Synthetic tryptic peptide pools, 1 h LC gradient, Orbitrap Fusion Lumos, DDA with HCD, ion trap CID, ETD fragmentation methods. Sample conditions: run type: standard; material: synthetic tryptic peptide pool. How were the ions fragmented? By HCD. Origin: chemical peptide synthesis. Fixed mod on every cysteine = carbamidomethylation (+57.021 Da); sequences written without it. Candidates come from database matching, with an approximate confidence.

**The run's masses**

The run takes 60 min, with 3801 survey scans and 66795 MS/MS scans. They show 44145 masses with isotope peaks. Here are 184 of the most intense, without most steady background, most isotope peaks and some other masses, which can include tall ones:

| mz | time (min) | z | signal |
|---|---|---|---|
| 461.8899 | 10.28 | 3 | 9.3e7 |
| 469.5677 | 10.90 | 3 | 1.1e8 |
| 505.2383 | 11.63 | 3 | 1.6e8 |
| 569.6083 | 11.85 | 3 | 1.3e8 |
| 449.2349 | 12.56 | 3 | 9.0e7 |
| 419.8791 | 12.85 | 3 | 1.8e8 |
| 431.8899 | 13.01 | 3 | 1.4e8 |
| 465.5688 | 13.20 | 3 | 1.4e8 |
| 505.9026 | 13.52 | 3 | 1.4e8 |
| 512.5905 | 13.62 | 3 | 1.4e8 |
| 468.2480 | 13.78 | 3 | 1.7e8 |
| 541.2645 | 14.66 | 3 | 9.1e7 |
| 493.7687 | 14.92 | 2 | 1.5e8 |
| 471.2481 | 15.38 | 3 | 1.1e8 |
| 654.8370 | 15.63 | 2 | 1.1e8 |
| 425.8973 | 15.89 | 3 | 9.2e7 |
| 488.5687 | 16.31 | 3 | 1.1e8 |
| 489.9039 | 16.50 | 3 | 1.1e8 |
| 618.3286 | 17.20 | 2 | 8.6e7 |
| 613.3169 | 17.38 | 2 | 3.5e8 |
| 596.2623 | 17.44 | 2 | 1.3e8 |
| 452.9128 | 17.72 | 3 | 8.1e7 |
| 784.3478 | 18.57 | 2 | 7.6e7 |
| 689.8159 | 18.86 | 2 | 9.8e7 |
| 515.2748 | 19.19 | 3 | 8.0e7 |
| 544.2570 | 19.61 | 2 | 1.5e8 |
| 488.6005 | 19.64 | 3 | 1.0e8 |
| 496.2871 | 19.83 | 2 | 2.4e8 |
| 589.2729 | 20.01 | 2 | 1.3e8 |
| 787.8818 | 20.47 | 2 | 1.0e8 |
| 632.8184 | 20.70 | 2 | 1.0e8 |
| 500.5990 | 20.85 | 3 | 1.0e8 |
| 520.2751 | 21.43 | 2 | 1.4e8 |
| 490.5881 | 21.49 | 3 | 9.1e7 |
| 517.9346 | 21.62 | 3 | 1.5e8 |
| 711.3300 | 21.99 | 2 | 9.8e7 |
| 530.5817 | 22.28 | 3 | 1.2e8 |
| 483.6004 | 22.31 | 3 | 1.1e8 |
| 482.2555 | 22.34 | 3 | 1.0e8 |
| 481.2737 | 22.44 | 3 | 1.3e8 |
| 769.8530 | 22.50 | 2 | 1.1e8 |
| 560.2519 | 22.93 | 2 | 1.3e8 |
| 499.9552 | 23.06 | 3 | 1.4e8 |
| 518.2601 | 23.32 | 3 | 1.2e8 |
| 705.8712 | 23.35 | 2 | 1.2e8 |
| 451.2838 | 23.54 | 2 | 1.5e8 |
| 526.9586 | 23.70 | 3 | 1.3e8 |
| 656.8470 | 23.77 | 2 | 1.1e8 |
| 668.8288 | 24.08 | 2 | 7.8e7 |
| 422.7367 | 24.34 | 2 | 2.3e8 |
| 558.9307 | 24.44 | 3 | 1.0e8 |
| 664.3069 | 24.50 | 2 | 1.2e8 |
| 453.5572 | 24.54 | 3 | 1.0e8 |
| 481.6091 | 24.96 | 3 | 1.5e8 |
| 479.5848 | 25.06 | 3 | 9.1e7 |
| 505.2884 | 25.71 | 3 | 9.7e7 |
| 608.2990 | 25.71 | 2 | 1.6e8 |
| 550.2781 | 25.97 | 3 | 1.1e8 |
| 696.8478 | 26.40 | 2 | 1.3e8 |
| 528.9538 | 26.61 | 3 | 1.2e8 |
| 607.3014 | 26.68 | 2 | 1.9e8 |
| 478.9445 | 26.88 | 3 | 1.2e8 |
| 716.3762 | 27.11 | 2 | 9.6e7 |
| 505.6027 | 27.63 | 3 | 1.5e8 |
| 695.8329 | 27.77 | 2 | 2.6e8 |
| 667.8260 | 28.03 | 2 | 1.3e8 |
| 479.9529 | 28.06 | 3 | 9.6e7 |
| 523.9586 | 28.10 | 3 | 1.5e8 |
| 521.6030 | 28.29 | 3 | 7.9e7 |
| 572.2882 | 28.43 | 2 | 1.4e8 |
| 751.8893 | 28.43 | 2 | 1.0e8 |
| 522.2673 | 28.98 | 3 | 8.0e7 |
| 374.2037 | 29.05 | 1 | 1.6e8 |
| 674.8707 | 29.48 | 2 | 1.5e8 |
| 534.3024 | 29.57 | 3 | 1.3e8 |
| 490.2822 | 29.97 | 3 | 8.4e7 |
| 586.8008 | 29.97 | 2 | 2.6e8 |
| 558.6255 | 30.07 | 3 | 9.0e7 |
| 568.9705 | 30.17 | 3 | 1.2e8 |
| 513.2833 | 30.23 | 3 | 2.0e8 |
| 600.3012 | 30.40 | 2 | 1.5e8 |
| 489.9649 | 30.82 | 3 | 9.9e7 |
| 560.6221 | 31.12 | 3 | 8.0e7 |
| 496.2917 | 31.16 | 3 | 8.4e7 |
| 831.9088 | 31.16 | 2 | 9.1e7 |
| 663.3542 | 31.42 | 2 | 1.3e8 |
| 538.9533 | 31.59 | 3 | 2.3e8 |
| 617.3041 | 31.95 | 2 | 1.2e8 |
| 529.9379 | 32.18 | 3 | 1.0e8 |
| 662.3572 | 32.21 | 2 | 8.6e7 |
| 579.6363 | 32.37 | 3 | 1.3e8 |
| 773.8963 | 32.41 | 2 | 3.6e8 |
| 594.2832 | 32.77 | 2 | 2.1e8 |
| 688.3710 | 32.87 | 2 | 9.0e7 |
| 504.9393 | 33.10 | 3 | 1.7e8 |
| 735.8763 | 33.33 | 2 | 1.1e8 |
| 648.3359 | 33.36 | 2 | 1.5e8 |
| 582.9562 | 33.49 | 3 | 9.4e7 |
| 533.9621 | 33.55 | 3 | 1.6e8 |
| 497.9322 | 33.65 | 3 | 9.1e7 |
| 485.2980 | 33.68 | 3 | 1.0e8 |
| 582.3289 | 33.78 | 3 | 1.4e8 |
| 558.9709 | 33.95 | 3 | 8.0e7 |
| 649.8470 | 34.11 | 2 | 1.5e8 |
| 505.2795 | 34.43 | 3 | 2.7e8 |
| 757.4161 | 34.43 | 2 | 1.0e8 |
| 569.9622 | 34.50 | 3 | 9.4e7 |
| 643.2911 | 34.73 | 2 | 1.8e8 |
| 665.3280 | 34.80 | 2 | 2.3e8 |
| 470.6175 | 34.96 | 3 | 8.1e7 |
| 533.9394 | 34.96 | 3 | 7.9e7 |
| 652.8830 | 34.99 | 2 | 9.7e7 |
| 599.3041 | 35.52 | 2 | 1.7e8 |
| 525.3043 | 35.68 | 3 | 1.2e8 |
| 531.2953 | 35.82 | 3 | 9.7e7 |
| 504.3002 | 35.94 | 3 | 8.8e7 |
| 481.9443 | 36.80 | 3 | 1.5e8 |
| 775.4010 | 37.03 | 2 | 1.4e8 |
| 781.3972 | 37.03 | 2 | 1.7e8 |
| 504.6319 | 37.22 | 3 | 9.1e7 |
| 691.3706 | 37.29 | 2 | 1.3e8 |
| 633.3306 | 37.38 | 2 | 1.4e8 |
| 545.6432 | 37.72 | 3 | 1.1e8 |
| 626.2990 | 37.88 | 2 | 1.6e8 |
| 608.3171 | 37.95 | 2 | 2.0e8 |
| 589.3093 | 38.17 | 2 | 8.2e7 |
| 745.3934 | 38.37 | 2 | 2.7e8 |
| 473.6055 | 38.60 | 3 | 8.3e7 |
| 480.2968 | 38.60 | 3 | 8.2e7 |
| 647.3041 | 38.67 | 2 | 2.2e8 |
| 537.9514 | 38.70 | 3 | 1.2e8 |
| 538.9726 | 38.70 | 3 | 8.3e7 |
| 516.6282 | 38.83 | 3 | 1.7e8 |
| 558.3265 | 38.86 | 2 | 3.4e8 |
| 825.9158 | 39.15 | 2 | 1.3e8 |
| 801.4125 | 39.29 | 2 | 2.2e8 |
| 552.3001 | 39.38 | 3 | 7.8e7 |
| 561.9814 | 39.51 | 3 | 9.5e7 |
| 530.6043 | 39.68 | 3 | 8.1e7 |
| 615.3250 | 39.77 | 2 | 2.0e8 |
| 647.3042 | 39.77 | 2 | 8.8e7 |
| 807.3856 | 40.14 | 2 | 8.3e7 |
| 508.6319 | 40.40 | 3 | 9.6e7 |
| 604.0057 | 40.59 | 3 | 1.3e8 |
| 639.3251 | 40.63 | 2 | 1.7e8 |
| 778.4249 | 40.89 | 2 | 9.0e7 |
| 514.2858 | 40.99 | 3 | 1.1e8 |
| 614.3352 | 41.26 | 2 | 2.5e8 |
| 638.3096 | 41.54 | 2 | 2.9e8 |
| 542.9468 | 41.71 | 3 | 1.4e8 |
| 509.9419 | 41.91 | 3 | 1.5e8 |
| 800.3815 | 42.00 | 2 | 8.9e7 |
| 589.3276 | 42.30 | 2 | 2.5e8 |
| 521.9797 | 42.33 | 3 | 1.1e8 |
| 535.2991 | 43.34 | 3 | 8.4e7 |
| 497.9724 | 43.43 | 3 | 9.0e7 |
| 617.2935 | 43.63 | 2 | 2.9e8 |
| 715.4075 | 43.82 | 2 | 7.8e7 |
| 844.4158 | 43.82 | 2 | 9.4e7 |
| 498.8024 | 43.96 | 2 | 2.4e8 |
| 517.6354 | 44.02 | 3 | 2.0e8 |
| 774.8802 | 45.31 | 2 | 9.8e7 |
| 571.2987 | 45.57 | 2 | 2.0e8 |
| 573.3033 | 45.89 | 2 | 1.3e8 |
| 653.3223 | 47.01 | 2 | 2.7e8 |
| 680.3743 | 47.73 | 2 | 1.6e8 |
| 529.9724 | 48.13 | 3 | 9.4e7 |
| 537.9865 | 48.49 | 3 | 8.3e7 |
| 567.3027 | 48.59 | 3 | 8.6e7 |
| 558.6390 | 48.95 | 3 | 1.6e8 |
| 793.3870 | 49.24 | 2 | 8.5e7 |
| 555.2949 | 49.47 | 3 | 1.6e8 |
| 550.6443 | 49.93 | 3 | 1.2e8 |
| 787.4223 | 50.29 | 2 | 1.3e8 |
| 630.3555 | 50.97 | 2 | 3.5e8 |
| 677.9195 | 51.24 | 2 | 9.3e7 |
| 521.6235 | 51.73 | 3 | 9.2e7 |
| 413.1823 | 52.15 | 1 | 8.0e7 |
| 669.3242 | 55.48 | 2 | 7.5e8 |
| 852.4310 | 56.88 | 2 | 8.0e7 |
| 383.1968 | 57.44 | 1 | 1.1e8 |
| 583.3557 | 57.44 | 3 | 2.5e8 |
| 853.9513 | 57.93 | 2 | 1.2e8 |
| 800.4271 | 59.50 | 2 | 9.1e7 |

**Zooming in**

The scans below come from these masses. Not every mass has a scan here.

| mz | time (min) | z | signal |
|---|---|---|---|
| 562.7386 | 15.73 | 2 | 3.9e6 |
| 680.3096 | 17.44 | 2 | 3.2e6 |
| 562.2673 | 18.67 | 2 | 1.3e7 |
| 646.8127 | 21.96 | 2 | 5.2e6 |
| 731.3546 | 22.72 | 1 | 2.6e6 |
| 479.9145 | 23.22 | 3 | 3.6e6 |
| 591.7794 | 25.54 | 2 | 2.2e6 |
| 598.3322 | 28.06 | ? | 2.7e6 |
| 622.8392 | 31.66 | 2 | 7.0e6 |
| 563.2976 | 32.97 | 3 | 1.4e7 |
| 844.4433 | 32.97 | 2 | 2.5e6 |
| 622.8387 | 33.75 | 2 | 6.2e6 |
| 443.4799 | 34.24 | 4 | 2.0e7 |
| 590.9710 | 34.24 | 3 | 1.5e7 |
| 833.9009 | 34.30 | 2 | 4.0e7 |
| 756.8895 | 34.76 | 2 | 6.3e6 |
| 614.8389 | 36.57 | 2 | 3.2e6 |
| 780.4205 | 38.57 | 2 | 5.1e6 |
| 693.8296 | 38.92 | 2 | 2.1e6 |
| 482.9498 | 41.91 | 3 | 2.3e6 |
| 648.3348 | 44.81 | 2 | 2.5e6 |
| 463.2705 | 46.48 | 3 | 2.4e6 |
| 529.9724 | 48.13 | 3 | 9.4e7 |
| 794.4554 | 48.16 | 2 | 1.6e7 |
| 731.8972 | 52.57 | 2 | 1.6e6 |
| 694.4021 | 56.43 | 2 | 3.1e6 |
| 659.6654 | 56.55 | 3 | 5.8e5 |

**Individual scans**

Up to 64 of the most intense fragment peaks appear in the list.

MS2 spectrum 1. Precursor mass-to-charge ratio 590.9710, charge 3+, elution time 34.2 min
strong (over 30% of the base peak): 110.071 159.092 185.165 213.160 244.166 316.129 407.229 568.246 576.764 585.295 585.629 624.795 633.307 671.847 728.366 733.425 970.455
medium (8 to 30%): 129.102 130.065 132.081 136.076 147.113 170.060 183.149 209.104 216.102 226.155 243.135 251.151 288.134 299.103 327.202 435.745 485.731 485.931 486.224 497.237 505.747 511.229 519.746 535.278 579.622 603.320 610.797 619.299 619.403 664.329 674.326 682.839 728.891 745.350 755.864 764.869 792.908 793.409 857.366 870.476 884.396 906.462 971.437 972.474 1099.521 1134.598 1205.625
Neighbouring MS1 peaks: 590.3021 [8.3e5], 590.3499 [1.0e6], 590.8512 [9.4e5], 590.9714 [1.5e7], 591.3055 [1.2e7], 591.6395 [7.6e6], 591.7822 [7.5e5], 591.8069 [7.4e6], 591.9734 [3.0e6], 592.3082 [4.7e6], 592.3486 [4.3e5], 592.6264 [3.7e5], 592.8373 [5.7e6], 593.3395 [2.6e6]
Ion assignments: {"110.071": "Imm-H", "129.102": "y1-H2O", "136.076": "Imm-Y", "147.113": "y1", "159.092": "Imm-W", "185.165": "int(LV-CO)", "209.104": "int(HA)", "213.160": "int(LV)", "226.155": "y2-H2O", "243.135": "int(EI)", "244.166": "y2", "251.151": "int(IH)", "288.134": "a2", "316.129": "b2", "327.202": "int(NLV)", "407.229": "y3", "435.745": "y7^2", "485.931": "y12^3", "519.746": "b8^2", "568.246": "b9-NH3^2", "576.764": "b9^2", "585.295": "prec-NH3^3", "585.629": "prec-NH3^3 13C", "603.320": "y10^2", "619.299": "b5-H2O", "624.795": "b10-NH3^2", "633.307": "b10^2", "671.847": "y11^2", "674.326": "b11-NH3^2", "682.839": "b11^2", "733.425": "y6", "755.864": "b12-NH3^2", "792.908": "y13^2", "793.409": "y13^2 13C", "870.476": "y7", "1134.598": "y9", "1205.625": "y10"}
Proposed peptides:
- WEIHAYTHNLVYPK, probability 99%

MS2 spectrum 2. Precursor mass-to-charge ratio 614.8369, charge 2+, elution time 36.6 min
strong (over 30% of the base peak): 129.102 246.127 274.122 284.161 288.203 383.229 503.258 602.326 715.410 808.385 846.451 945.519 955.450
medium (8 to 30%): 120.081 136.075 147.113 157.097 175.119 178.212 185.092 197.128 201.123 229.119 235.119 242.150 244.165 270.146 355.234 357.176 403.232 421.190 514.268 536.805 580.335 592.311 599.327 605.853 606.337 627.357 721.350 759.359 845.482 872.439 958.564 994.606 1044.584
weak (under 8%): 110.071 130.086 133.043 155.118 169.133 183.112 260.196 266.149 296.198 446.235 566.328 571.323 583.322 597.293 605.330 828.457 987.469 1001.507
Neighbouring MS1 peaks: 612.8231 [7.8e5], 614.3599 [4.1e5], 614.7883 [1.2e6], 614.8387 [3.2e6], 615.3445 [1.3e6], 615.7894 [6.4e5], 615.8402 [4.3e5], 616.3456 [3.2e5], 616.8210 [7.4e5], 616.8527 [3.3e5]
Ion assignments: {"157.097": "a2", "175.119": "y1", "185.092": "b2", "266.149": "b3-H2O", "284.161": "b3", "355.234": "a4", "383.229": "b4", "446.235": "y4", "503.258": "y5", "514.268": "b5", "602.326": "y6", "627.357": "b6", "715.410": "y7", "846.451": "y8", "945.519": "y9", "1044.584": "y10"}
Proposed peptides:
- PSVVMLVGSSPR, probability 90%

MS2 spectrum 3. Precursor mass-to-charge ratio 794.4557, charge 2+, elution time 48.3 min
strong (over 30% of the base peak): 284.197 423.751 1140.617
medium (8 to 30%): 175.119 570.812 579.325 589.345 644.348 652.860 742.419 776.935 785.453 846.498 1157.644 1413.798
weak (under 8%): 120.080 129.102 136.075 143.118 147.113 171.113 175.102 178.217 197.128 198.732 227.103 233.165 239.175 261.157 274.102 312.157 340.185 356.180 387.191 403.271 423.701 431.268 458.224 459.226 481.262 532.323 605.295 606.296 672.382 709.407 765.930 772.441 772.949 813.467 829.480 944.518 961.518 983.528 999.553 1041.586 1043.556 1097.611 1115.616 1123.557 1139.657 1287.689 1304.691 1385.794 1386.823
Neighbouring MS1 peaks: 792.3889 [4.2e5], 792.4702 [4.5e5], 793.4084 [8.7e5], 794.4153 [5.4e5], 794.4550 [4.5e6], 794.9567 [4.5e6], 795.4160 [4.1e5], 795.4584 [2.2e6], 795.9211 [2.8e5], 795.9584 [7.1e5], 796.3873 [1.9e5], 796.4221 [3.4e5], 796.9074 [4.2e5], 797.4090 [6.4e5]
Ion assignments: {"120.080": "Imm-F", "143.118": "a2", "171.113": "b2", "175.119": "y1", "197.128": "int(PV)", "233.165": "int(LF-CO)", "261.157": "int(LF)", "284.197": "b3", "312.157": "int(PVD)", "403.271": "a4", "423.751": "y7^2", "431.268": "b4", "459.226": "int(FPVD)", "481.262": "y8^2", "532.323": "y4", "570.812": "y10-NH3^2", "579.325": "y10^2", "589.345": "y5", "644.348": "y11-NH3^2", "652.860": "y11^2", "709.407": "y12^2", "742.419": "b7", "765.930": "y13^2", "785.453": "prec-H2O^2", "829.480": "y7-NH3", "846.498": "y7", "961.518": "y8", "999.553": "b9", "1043.556": "y9-NH3", "1140.617": "y10-NH3", "1157.644": "y10", "1287.689": "y11-NH3", "1304.691": "y11", "1385.794": "a13", "1413.798": "b13"}
Proposed peptides:
- GLLFPVDTRGPFIR, probability 99%

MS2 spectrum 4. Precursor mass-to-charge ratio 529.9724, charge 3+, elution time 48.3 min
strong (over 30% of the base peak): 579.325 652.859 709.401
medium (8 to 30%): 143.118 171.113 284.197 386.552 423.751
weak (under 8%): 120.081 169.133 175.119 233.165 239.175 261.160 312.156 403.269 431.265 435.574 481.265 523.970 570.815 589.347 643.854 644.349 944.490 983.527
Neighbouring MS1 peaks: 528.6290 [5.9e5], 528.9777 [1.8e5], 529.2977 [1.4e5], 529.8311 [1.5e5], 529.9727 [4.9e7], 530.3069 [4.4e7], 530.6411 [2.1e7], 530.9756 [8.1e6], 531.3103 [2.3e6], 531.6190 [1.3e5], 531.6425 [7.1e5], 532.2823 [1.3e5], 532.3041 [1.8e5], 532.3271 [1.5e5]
Same neutral mass as scan 3, at another charge and at about the same time. The peaks in common include that scan's b4, y1, y5, y7^2, y8^2, y10^2, y11^2 and y12^2.
Ion assignments: {"120.081": "Imm-F", "143.118": "a2", "171.113": "b2", "175.119": "y1", "233.165": "int(LF-CO)", "261.160": "int(LF)", "284.197": "b3", "312.156": "int(PVD)", "403.269": "a4", "423.751": "y7^2", "431.265": "b4", "435.574": "y11^3", "481.265": "y8^2", "523.970": "prec-H2O^3", "570.815": "y10-NH3^2", "579.325": "y10^2", "589.347": "y5", "643.854": "y11-H2O^2", "644.349": "y11-NH3^2", "652.859": "y11^2", "709.401": "y12^2", "944.490": "y8-NH3"}
Proposed peptides:
- GLLFPVDTRGPFIR, probability 99%

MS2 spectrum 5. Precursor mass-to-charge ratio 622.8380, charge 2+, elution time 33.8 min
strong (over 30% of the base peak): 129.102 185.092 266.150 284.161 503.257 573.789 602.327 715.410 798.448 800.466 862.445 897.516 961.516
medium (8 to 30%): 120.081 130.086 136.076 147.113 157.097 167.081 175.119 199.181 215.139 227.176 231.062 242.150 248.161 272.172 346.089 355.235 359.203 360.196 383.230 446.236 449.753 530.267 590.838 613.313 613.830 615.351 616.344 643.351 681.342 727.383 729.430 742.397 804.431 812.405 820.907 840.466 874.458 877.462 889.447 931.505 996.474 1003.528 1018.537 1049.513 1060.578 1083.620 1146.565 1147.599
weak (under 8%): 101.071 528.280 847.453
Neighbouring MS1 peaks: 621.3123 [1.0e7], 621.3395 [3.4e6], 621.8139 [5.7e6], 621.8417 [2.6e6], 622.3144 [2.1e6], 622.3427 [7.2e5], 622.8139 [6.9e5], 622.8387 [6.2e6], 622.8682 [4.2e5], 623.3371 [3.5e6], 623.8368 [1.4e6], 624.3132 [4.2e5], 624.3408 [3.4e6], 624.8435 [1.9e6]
Against scan 2, this peptide measures about 16.00 Da heavier. Recurring here: scan 2's b2, b3, b4, y1, y4, y5, y6 and y7. Moved by the same mass: scan 2's b5 to 530.267, b6 to 643.351, y8 to 862.445, y9 to 961.516, y10 to 1060.578.
Ion assignments: {"157.097": "a2", "167.081": "b2-H2O", "175.119": "y1", "185.092": "b2", "266.150": "b3-H2O", "272.172": "y2", "284.161": "b3", "355.235": "a4", "359.203": "y3", "360.196": "int(VM(ox)L)", "383.230": "b4", "446.236": "y4", "503.257": "y5", "530.267": "b5", "590.838": "prec-CH4SO^2", "602.327": "y6", "613.830": "prec-H2O^2", "615.351": "a6", "643.351": "b6", "715.410": "y7", "798.448": "y8-CH4SO", "862.445": "y8", "897.516": "y9-CH4SO", "961.516": "y9", "1060.578": "y10", "1083.620": "y11-CH4SO", "1147.599": "y11"}
Proposed peptides:
- PSVVM(ox)LVGSSPR, probability 99%

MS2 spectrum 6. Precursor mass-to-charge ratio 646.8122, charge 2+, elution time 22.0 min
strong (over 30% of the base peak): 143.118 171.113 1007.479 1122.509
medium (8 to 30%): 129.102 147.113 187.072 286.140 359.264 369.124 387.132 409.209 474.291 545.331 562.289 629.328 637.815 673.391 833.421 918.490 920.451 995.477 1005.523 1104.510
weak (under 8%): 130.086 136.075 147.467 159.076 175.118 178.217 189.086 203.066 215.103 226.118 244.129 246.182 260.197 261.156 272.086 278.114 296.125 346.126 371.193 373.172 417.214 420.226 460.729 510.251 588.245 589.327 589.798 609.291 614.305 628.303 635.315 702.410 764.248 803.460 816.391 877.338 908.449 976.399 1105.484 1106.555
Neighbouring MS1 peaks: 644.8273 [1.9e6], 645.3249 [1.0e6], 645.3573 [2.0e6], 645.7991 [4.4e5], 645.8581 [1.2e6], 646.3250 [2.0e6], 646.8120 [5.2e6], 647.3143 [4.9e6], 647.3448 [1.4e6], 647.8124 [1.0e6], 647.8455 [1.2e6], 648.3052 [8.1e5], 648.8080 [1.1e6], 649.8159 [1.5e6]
Ion assignments: {"129.102": "y1-H2O", "130.086": "y1-NH3", "143.118": "a2", "147.113": "y1", "159.076": "int(AD-CO)", "171.113": "b2", "187.072": "int(AD)", "203.066": "int(DS)", "215.103": "int(VD)", "246.182": "y2", "286.140": "b3", "359.264": "y3", "373.172": "b4", "417.214": "y7^2", "460.729": "y8^2", "474.291": "y4", "545.331": "y5", "673.391": "y6", "816.391": "y7-NH3", "833.421": "y7", "920.451": "y8", "1007.479": "y9", "1104.510": "y10-H2O", "1105.484": "y10-NH3", "1122.509": "y10"}
Proposed peptides:
- AVDSSCQADLVK, probability 99%

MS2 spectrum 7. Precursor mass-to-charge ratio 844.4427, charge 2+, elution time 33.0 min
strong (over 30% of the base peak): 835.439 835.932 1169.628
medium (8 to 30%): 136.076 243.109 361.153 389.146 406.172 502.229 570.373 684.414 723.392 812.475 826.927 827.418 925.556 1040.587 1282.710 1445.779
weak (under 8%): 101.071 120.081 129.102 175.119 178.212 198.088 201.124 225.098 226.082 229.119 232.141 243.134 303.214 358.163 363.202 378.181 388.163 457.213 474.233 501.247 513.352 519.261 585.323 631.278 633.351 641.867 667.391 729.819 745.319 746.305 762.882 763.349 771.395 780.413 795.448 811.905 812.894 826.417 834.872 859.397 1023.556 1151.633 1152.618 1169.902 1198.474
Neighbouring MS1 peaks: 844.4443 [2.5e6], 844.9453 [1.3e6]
Ion assignments: {"101.071": "a1", "129.102": "y1-H2O", "136.076": "Imm-Y", "201.124": "int(DL-CO)", "225.098": "b2-H2O", "226.082": "b2-NH3", "229.119": "int(DL)", "243.109": "b2", "243.134": "int(IE)", "303.214": "y2", "358.163": "int(IED)", "378.181": "a3", "388.163": "b3-H2O", "389.146": "b3-NH3", "406.172": "b3", "501.247": "b4-H2O", "502.229": "b4-NH3", "513.352": "y4", "519.261": "b4", "570.373": "y5", "585.323": "y10^2", "631.278": "b5-NH3", "633.351": "y11-NH3^2", "641.867": "y11^2", "667.391": "y6-NH3", "684.414": "y6", "723.392": "y12^2", "745.319": "b6-H2O", "746.305": "b6-NH3", "762.882": "b13-NH3^2", "771.395": "b13^2", "780.413": "y13^2", "795.448": "y7-NH3", "812.475": "y7", "835.439": "prec-H2O^2", "835.932": "prec-NH3^2", "925.556": "y8", "1023.556": "y9-NH3", "1040.587": "y9", "1169.628": "y10", "1282.710": "y11", "1445.779": "y12"}
Proposed peptides:
- QNYIEDLQNGPIRK, probability 99%

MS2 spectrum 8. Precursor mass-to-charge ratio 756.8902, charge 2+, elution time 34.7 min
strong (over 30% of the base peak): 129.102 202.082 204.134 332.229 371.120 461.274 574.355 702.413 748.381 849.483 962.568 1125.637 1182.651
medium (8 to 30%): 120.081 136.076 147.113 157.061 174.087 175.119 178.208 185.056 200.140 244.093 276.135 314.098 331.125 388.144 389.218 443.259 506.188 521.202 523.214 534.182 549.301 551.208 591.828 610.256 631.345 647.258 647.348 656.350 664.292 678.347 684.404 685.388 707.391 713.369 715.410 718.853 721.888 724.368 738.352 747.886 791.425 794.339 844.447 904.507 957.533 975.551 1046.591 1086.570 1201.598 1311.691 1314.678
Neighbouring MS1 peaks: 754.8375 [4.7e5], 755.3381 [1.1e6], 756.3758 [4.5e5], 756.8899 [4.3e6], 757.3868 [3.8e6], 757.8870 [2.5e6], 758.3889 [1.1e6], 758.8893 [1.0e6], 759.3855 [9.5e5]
Ion assignments: {"120.081": "Imm-F", "129.102": "y1-H2O", "136.076": "Imm-Y", "147.113": "y1", "174.087": "a2", "185.056": "b2-NH3", "202.082": "b2", "204.134": "y2", "276.135": "int(FQ)", "314.098": "b3-NH3", "331.125": "b3", "332.229": "y3", "371.120": "b4-NH3", "388.144": "b4", "389.218": "int(LFQ)", "443.259": "y4-H2O", "461.274": "y4", "523.214": "a5", "534.182": "b5-NH3", "551.208": "b5", "574.355": "y5", "591.828": "y10^2", "647.348": "y11-H2O^2", "656.350": "y11^2", "664.292": "b6", "684.404": "y6-H2O", "685.388": "y6-NH3", "702.413": "y6", "747.886": "prec-H2O^2", "748.381": "prec-NH3^2", "794.339": "b7-NH3", "849.483": "y7", "962.568": "y8", "1125.637": "y9", "1182.651": "y10", "1311.691": "y11"}
Proposed peptides:
- NSEGYLFQLEKGK, probability 99%

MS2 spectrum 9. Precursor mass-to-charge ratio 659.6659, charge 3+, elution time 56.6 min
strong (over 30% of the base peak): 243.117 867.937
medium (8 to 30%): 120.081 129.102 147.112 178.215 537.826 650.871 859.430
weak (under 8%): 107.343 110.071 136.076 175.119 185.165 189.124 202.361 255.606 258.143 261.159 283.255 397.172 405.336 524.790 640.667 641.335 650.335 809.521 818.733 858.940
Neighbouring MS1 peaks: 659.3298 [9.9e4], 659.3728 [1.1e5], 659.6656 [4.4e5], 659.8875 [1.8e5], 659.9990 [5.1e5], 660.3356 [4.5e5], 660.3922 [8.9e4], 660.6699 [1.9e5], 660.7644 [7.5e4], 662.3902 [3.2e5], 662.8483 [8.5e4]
Ion assignments: none made
Proposed peptides: not identified

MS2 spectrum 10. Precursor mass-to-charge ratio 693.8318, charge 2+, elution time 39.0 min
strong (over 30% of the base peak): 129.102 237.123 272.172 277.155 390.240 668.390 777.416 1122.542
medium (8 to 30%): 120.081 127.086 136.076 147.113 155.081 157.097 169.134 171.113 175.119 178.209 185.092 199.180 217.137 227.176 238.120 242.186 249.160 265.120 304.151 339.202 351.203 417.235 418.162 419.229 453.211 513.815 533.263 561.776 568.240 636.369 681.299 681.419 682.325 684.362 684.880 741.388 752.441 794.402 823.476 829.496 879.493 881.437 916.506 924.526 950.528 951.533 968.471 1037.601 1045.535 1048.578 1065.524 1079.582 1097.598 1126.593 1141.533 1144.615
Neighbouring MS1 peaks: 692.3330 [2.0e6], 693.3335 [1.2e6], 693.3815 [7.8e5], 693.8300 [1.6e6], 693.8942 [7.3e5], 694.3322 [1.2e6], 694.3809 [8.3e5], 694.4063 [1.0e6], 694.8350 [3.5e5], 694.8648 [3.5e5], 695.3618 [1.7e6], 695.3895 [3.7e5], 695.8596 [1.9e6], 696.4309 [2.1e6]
Ion assignments: {"136.076": "Imm-Y", "175.119": "y1", "237.123": "a2", "265.120": "b2", "453.211": "y3", "533.263": "y9^2", "561.776": "y10^2", "568.240": "y4", "794.402": "y6", "881.437": "y7", "968.471": "y8", "1065.524": "y9", "1122.542": "y10"}
Proposed peptides:
- TYGPSSLLDYDR, probability 99%

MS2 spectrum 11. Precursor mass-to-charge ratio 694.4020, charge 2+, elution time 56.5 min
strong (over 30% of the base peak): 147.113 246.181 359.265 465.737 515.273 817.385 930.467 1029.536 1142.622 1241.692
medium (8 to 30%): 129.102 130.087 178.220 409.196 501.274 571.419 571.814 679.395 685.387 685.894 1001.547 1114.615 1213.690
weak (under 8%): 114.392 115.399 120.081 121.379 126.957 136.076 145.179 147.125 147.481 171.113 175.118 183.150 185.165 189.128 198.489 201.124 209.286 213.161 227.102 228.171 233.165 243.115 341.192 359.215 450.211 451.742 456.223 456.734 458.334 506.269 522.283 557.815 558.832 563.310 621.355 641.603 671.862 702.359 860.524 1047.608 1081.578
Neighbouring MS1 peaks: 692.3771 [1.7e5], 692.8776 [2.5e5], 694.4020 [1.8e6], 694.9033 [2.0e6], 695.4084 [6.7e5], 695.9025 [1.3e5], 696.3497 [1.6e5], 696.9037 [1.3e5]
Ion assignments: {"120.081": "Imm-F", "129.102": "y1-H2O", "130.087": "y1-NH3", "147.113": "y1", "185.165": "int(LV-CO)", "213.161": "int(LV)", "228.171": "y2-H2O", "246.181": "y2", "341.192": "b3", "359.265": "y3", "409.196": "b7^2", "456.223": "b4", "456.734": "b8-H2O^2", "458.334": "y4", "465.737": "b8^2", "506.269": "b9-H2O^2", "515.273": "b9^2", "571.419": "y5", "571.814": "b10^2", "621.355": "b11^2", "685.894": "prec-NH3^2", "702.359": "b6", "817.385": "b7", "930.467": "b8", "1001.547": "a9", "1029.536": "b9", "1047.608": "y9", "1114.615": "a10", "1142.622": "b10", "1213.690": "a11", "1241.692": "b11"}
Proposed peptides:
- SPRDFVDLVLVK, probability 99%

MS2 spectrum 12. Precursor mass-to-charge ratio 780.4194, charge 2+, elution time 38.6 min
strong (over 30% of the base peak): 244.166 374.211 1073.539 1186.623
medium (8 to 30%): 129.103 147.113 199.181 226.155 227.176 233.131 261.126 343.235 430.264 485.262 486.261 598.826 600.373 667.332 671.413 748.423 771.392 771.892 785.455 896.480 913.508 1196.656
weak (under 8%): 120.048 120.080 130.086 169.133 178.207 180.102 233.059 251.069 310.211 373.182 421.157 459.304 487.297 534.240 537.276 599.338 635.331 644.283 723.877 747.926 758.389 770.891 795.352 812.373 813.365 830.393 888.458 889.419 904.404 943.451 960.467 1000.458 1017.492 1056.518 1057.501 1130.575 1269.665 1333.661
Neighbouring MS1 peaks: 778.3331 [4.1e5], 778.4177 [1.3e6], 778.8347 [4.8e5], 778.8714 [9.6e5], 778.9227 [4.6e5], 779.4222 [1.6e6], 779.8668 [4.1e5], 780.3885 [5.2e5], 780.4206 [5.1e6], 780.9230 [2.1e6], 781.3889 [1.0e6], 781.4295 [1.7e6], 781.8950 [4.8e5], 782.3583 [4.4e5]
Ion assignments: {"129.103": "y1-H2O", "130.086": "y1-NH3", "147.113": "y1", "199.181": "a2", "226.155": "y2-H2O", "227.176": "b2", "233.131": "int(LM(ox)-CO)", "244.166": "y2", "261.126": "int(LM(ox))", "310.211": "b3-CH4SO", "343.235": "y3", "374.211": "b3", "421.157": "int(M(ox)IC)", "430.264": "y4", "459.304": "a4", "487.297": "b4", "534.240": "int(LM(ox)IC)", "537.276": "y10^2", "600.373": "y6", "635.331": "y12-CH4SO^2", "667.332": "y12^2", "671.413": "y7", "723.877": "y13^2", "748.423": "prec-CH4SO^2", "785.455": "y8", "889.419": "b7", "896.480": "y9-NH3", "913.508": "y9", "943.451": "b8-NH3", "960.467": "b8", "1000.458": "b9-NH3", "1017.492": "b9", "1056.518": "y10-NH3", "1073.539": "y10", "1130.575": "b10", "1186.623": "y11", "1269.665": "y12-CH4SO", "1333.661": "y12"}
Proposed peptides:
- LLM(ox)ICQNAGISVPK, probability 99%

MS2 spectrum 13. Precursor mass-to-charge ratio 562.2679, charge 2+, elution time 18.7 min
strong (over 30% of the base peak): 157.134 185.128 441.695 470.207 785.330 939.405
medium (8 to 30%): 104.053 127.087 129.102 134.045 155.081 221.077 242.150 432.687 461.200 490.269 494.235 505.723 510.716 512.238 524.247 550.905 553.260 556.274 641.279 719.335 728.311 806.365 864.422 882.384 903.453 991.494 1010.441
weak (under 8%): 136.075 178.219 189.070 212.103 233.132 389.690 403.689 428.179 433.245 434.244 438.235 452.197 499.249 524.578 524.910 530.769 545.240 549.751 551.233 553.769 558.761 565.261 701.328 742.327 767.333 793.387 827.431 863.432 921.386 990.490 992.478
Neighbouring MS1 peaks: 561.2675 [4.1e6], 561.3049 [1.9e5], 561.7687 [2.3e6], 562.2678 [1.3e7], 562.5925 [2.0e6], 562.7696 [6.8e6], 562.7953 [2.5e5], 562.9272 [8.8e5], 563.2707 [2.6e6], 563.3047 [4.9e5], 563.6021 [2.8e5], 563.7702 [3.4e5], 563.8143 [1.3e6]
Ion assignments: {"127.087": "int(GP-CO)", "134.045": "y1", "136.075": "Imm-Y", "155.081": "int(GP)", "157.134": "a2", "185.128": "b2", "212.103": "int(GPG)", "221.077": "y2", "242.150": "b3", "432.687": "y8-H2O^2", "441.695": "y8^2", "461.200": "y9-H2O^2", "470.207": "y9^2", "499.249": "int(PGSEK)", "505.723": "y10^2", "512.238": "y4", "553.260": "prec-H2O^2", "553.769": "prec-H2O^2 13C", "641.279": "y5", "728.311": "y6", "785.330": "y7", "882.384": "y8", "903.453": "b9", "939.405": "y9", "990.490": "b10", "1010.441": "y10"}
Proposed peptides:
- LAGPGSEKYSD, probability 99%

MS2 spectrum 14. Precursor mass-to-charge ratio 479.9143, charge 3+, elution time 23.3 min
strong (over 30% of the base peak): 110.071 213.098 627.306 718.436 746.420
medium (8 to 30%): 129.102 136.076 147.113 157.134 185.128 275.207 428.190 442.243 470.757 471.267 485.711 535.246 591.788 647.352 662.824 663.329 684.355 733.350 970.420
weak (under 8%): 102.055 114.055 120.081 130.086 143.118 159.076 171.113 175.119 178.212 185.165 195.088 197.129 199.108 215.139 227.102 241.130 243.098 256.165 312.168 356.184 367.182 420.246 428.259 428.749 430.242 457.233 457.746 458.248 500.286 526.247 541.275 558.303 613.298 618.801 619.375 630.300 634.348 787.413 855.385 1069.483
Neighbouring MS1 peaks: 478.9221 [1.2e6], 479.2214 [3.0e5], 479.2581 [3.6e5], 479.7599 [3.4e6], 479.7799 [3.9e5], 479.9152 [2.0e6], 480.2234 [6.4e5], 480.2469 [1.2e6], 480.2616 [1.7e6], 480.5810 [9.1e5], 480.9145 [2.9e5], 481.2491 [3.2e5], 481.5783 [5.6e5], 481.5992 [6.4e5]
Ion assignments: {"110.071": "Imm-H", "157.134": "a2", "175.119": "y1", "185.128": "b2", "256.165": "b3", "430.242": "y4", "485.711": "y8^2", "535.246": "y9^2", "541.275": "y5-NH3", "558.303": "y5", "591.788": "y10^2", "627.306": "y11^2", "662.824": "y12^2", "663.329": "y12^2 13C", "855.385": "y7", "970.420": "y8", "1069.483": "y9"}
Proposed peptides:
- LAALVDHCQGPTR, probability 99%

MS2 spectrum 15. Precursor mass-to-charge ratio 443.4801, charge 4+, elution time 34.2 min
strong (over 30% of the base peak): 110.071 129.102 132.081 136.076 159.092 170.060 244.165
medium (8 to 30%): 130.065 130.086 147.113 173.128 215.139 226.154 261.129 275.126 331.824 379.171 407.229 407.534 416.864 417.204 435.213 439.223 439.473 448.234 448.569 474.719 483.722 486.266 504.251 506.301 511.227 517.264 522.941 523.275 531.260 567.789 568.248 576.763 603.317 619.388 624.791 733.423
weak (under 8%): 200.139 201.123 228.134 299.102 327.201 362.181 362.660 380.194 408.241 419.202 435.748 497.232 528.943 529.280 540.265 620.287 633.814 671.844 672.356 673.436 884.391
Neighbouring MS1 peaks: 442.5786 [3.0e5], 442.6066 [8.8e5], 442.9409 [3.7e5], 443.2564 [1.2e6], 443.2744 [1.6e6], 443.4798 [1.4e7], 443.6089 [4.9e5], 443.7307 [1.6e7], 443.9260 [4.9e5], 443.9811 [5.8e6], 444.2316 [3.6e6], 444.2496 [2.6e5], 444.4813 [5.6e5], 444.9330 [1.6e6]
Same neutral mass as scan 1, in a different charge state and at about the same time. Shared peaks include scan 1's b9^2, y1, y2, y3, y6, y7^2, y10^2 and y11^2.
Ion assignments: {"110.071": "Imm-H", "129.102": "y1-H2O", "130.086": "y1-NH3", "136.076": "Imm-Y", "147.113": "y1", "159.092": "Imm-W", "200.139": "int(NL-CO)", "226.154": "y2-H2O", "228.134": "int(NL)", "244.165": "y2", "327.201": "int(NLV)", "362.181": "int(EIH-H2O)", "380.194": "int(EIH)", "407.229": "y3", "435.748": "y7^2", "439.223": "prec-NH3^4", "439.473": "prec-NH3^4 13C", "448.234": "y11^3", "448.569": "y11^3 13C", "486.266": "y8^2", "506.301": "y4", "528.943": "y13^3", "529.280": "y13^3 13C", "568.248": "b9-NH3^2", "576.763": "b9^2", "603.317": "y10^2", "619.388": "y5", "624.791": "b10-NH3^2", "671.844": "y11^2", "672.356": "y11^2 13C", "733.423": "y6"}
Proposed peptides:
- WEIHAYTHNLVYPK, probability 99%

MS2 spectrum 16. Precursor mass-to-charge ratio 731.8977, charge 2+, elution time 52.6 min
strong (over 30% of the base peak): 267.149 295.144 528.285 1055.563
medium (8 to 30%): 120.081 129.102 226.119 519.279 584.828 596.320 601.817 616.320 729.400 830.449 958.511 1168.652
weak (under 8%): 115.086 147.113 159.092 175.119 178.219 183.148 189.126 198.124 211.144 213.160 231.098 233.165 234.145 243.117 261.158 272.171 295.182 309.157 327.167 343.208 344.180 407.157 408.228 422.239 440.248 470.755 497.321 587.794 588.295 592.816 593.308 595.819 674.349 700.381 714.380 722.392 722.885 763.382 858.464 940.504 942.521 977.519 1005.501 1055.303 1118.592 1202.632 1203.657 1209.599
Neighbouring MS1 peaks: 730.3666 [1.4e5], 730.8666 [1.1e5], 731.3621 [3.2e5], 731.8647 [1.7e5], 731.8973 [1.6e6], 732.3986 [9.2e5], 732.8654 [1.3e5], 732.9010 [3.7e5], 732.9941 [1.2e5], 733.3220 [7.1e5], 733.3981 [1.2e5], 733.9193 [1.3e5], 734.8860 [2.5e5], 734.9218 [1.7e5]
Ion assignments: {"120.081": "Imm-F", "159.092": "Imm-W", "175.119": "y1", "183.148": "int(LP-CO)", "198.124": "int(PQ-CO)", "211.144": "int(LP)", "226.119": "int(PQ)", "233.165": "int(FL-CO)", "261.158": "int(FL)", "267.149": "a2", "272.171": "y2", "295.144": "b2", "309.157": "int(PQT-H2O)", "327.167": "int(PQT)", "343.208": "y3", "408.228": "b3", "440.248": "int(LPQT)", "470.755": "y8-H2O^2", "519.279": "y9-H2O^2", "528.285": "y9^2", "584.828": "y10^2", "616.320": "y5", "722.885": "prec-H2O^2", "729.400": "y6", "830.449": "y7", "940.504": "y8-H2O", "958.511": "y8", "1055.563": "y9", "1168.652": "y10"}
Proposed peptides:
- FFLPQTLSWAPR, probability 99%

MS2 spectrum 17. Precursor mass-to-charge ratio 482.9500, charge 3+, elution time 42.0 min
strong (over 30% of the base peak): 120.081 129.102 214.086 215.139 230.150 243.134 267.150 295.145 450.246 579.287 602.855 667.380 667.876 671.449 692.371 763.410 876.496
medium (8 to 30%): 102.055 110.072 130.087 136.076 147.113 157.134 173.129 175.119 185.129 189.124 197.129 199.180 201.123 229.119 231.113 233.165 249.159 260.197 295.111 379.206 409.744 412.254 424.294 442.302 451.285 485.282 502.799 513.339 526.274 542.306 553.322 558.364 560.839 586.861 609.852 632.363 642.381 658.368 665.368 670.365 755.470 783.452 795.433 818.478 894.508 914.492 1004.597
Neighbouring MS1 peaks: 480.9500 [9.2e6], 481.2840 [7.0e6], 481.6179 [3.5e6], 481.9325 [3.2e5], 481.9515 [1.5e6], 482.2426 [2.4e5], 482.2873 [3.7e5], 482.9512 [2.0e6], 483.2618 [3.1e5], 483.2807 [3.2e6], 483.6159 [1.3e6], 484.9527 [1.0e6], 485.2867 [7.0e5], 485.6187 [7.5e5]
Ion assignments: {"102.055": "Imm-E", "120.081": "Imm-F", "157.134": "int(LA-CO)", "173.129": "int(VT-CO)", "175.119": "y1", "185.129": "int(LA)", "201.123": "int(VT)", "215.139": "a2", "229.119": "int(EV)", "230.150": "int(TK)", "243.134": "b2", "379.206": "y3", "442.302": "int(VTKL)", "450.246": "y4", "502.799": "y9^2", "553.322": "y10^2", "579.287": "y5", "602.855": "y11^2", "658.368": "y12-H2O^2", "667.380": "y12^2", "667.876": "y12^2 13C", "692.371": "y6", "755.470": "b7", "763.410": "y7", "876.496": "y8", "1004.597": "y9"}
Proposed peptides:
- LEVTKLAIEAGFR, probability 99%

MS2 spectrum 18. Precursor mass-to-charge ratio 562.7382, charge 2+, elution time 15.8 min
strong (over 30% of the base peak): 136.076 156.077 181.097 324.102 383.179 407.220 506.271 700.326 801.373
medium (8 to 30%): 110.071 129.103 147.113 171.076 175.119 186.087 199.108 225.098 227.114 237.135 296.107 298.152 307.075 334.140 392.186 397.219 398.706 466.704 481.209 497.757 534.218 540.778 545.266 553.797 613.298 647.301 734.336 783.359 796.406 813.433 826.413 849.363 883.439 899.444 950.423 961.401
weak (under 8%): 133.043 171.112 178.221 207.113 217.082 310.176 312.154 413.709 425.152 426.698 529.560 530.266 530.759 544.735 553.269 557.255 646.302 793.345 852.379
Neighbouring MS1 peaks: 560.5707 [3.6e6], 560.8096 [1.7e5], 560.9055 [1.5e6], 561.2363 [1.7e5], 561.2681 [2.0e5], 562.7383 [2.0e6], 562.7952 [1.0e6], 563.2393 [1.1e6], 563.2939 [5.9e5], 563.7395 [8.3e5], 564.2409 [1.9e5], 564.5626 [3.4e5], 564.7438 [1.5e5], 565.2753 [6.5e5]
Ion assignments: {"110.071": "Imm-H", "133.043": "Imm-C(cam)", "136.076": "Imm-Y", "156.077": "y1", "171.112": "int(VA)", "217.082": "int(SE)", "227.114": "y2", "296.107": "a2", "298.152": "y3", "324.102": "b2", "392.186": "y8-H2O^2", "397.219": "y4", "425.152": "b3", "481.209": "y9^2", "613.298": "y6", "700.326": "y7", "783.359": "y8-H2O", "801.373": "y8", "961.401": "y9"}
Proposed peptides:
- YCTSSEVAAH, probability 99%

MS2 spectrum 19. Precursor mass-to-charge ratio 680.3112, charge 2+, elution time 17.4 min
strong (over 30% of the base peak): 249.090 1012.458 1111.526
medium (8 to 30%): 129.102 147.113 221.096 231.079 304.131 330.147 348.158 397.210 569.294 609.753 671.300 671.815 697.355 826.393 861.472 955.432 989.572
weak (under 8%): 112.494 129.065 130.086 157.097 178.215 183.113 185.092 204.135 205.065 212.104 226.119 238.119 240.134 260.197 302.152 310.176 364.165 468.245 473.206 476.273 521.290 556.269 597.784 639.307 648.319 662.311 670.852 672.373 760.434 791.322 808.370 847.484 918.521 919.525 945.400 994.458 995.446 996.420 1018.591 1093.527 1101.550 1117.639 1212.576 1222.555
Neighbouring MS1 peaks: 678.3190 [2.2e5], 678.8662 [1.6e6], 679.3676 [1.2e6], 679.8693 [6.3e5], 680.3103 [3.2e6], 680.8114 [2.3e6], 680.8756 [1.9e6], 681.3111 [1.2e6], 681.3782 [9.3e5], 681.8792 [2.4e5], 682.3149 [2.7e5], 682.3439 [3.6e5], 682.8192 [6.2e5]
Ion assignments: {"129.102": "y1-H2O", "130.086": "y1-NH3", "147.113": "y1", "157.097": "int(VG)", "185.092": "b2-CH4SO", "221.096": "a2", "231.079": "b2-H2O", "249.090": "b2", "310.176": "y2", "330.147": "b3-H2O", "348.158": "b3", "397.210": "y3", "468.245": "y4", "556.269": "y10^2", "569.294": "y5", "597.784": "y11-H2O^2", "648.319": "prec-CH4SO^2", "671.300": "prec-H2O^2", "697.355": "y6", "791.322": "b7", "826.393": "y7", "945.400": "b9-H2O", "955.432": "y8", "994.458": "y9-H2O", "995.446": "y9-H2O 13C", "1012.458": "y9", "1093.527": "y10-H2O", "1111.526": "y10", "1212.576": "y11"}
Proposed peptides:
- M(ox)TVGEEQTASYK, probability 99%

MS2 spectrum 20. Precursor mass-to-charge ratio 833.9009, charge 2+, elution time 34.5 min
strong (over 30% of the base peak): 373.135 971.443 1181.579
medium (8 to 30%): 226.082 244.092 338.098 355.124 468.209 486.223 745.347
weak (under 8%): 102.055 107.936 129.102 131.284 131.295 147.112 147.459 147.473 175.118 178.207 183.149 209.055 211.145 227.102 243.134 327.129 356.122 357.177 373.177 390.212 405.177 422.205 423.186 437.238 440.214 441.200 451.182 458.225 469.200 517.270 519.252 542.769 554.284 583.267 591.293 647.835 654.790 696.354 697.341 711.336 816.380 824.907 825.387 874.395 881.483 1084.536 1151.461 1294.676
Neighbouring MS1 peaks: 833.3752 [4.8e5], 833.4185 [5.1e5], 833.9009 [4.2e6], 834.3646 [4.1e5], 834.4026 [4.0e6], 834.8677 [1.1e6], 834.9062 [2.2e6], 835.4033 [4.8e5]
Ion assignments: {"102.055": "a1", "175.118": "y1", "183.149": "int(LP-CO)", "211.145": "int(LP)", "226.082": "b2-H2O", "227.102": "int(PE)", "243.134": "int(EL)", "244.092": "b2", "355.124": "b3-H2O", "356.122": "b3-H2O 13C", "357.177": "int(NEL)", "373.135": "b3", "373.177": "y3-NH3", "390.212": "y3", "437.238": "int(PLPE)", "458.225": "a4", "468.209": "b4-H2O", "469.200": "b4-NH3", "486.223": "b4", "519.252": "y4", "542.769": "y9^2", "583.267": "b5", "591.293": "y10^2", "647.835": "y11^2", "696.354": "b6", "745.347": "y6", "824.907": "prec-H2O^2", "825.387": "prec-NH3^2", "874.395": "y7", "971.443": "y8", "1084.536": "y9", "1181.579": "y10", "1294.676": "y11"}
Proposed peptides:
- ENELPLPEPEEQSR, probability 99%

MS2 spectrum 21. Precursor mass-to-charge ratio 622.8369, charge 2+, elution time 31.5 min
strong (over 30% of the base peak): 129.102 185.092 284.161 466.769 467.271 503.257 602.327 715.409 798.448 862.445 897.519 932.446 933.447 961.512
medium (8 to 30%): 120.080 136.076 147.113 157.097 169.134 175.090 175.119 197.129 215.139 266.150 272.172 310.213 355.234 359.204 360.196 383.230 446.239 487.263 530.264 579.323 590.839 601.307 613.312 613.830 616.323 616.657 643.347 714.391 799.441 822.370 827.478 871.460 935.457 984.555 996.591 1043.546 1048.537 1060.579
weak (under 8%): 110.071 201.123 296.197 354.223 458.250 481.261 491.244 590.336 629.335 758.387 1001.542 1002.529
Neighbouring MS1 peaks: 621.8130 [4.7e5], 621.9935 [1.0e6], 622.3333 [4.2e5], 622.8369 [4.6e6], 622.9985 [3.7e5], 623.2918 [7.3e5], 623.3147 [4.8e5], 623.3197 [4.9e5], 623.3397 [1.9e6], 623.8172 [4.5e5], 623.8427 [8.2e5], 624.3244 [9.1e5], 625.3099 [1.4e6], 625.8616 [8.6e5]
The same precursor as scan 5, but 2 min earlier. The peaks in common include scan 5's y3, y4, y5, y6, y7, y8, y9 and y10.
Ion assignments: {"157.097": "a2", "175.119": "y1", "185.092": "b2", "266.150": "b3-H2O", "272.172": "y2", "284.161": "b3", "355.234": "a4", "359.204": "y3", "360.196": "int(VM(ox)L)", "383.230": "b4", "446.239": "y4", "481.261": "y9^2", "503.257": "y5", "530.264": "b5", "590.839": "prec-CH4SO^2", "602.327": "y6", "613.830": "prec-H2O^2", "643.347": "b6", "715.409": "y7", "798.448": "y8-CH4SO", "799.441": "b8", "862.445": "y8", "897.519": "y9-CH4SO", "961.512": "y9", "996.591": "y10-CH4SO", "1043.546": "y10-NH3", "1060.579": "y10"}
Proposed peptides:
- PSVVM(ox)LVGSSPR, probability 99%

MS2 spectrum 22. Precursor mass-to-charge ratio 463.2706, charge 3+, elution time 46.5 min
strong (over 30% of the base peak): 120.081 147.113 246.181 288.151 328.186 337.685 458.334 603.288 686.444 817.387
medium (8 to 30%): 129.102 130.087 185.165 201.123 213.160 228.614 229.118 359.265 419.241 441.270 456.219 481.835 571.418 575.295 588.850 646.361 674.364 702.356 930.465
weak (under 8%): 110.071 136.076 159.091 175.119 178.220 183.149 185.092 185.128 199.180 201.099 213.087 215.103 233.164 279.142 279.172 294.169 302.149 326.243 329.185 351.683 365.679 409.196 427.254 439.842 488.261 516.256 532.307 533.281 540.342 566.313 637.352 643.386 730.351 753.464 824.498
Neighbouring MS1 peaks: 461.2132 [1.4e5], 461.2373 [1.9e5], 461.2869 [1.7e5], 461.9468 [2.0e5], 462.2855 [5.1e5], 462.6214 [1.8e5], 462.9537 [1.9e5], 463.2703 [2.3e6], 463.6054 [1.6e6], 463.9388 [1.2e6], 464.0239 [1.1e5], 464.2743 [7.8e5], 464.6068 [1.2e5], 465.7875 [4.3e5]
The same neutral mass as scan 11, at another charge, but 10 min earlier. Shared peaks include scan 11's b7, b7^2, b8, y1, y2, y3, y4 and y5.
Ion assignments: {"120.081": "Imm-F", "129.102": "y1-H2O", "130.087": "y1-NH3", "147.113": "y1", "185.092": "b2", "185.165": "int(LV-CO)", "201.123": "int(DL-CO)", "213.160": "int(LV)", "215.103": "int(VD)", "228.614": "b4^2", "229.118": "int(DL)", "246.181": "y2", "302.149": "b5^2", "326.243": "int(LVL)", "328.186": "int(VDL)", "329.185": "int(VDL) 13C", "351.683": "b6^2", "359.265": "y3", "409.196": "b7^2", "427.254": "int(VDLV)", "441.270": "int(DLVL)", "456.219": "b4", "458.334": "y4", "516.256": "int(PRDF)", "571.418": "y5", "575.295": "a5", "603.288": "b5", "674.364": "a6", "686.444": "y6", "702.356": "b6", "730.351": "int(PRDFVD)", "817.387": "b7", "930.465": "b8"}
Proposed peptides:
- SPRDFVDLVLVK, probability 99%

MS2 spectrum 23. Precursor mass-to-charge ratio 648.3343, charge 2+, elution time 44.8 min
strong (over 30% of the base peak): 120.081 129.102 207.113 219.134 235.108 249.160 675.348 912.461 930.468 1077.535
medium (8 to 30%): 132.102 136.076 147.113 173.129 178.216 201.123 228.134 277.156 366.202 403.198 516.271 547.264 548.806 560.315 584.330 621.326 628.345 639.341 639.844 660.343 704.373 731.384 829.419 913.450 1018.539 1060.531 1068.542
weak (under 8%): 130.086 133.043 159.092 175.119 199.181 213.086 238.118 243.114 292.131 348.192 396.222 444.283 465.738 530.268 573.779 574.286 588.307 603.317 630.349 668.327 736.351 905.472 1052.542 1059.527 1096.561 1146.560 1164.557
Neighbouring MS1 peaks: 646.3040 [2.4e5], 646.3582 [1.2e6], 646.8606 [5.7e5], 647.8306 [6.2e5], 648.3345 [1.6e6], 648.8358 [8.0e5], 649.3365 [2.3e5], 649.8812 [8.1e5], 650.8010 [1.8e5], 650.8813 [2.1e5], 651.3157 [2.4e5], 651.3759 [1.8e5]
Ion assignments: {"120.081": "Imm-F", "132.102": "y1", "201.123": "y2-H2O", "207.113": "int(FS-CO)", "213.086": "int(DP)", "219.134": "y2", "235.108": "int(FS)", "348.192": "y3-H2O", "366.202": "y3", "396.222": "b4-NH3", "403.198": "int(PGTF)", "465.738": "b9^2", "530.268": "b10-H2O^2", "560.315": "b5", "573.779": "b11-H2O^2", "574.286": "b11-H2O^2 13C", "603.317": "y6-H2O", "621.326": "y6", "675.348": "b6", "736.351": "y7", "829.419": "b8", "912.461": "b9-H2O", "913.450": "b9-H2O 13C", "930.468": "b9", "1059.527": "b10-H2O", "1077.535": "b10", "1146.560": "b11-H2O", "1164.557": "b11"}
Proposed peptides:
- KVANFDPGTFSL, probability 99%

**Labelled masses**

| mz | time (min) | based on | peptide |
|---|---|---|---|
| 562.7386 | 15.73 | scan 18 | YCTSSEVAAH |
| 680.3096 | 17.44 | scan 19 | M(ox)TVGEEQTASYK |
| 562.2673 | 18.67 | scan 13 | LAGPGSEKYSD |
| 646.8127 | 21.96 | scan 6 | AVDSSCQADLVK |
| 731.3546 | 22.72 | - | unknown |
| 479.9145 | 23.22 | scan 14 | LAALVDHCQGPTR |
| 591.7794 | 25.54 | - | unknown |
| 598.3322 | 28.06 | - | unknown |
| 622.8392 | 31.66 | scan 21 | PSVVM(ox)LVGSSPR |
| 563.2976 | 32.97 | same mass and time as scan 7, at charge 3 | QNYIEDLQNGPIRK |
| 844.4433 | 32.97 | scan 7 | QNYIEDLQNGPIRK |
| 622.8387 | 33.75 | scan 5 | PSVVM(ox)LVGSSPR |
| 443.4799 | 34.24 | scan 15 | WEIHAYTHNLVYPK |
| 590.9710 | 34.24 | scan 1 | WEIHAYTHNLVYPK |
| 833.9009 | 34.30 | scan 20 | ENELPLPEPEEQSR |
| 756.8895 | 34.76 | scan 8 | NSEGYLFQLEKGK |
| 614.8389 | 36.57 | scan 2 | PSVVMLVGSSPR |
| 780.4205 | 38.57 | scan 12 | LLM(ox)ICQNAGISVPK |
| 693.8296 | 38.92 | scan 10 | TYGPSSLLDYDR |
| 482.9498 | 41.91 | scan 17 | LEVTKLAIEAGFR |
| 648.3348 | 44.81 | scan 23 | KVANFDPGTFSL |
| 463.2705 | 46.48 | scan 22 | SPRDFVDLVLVK |
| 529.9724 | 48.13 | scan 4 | GLLFPVDTRGPFIR |
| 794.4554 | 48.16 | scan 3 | GLLFPVDTRGPFIR |
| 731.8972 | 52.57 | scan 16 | FFLPQTLSWAPR |
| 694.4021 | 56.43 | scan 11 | SPRDFVDLVLVK |
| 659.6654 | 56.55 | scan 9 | unknown |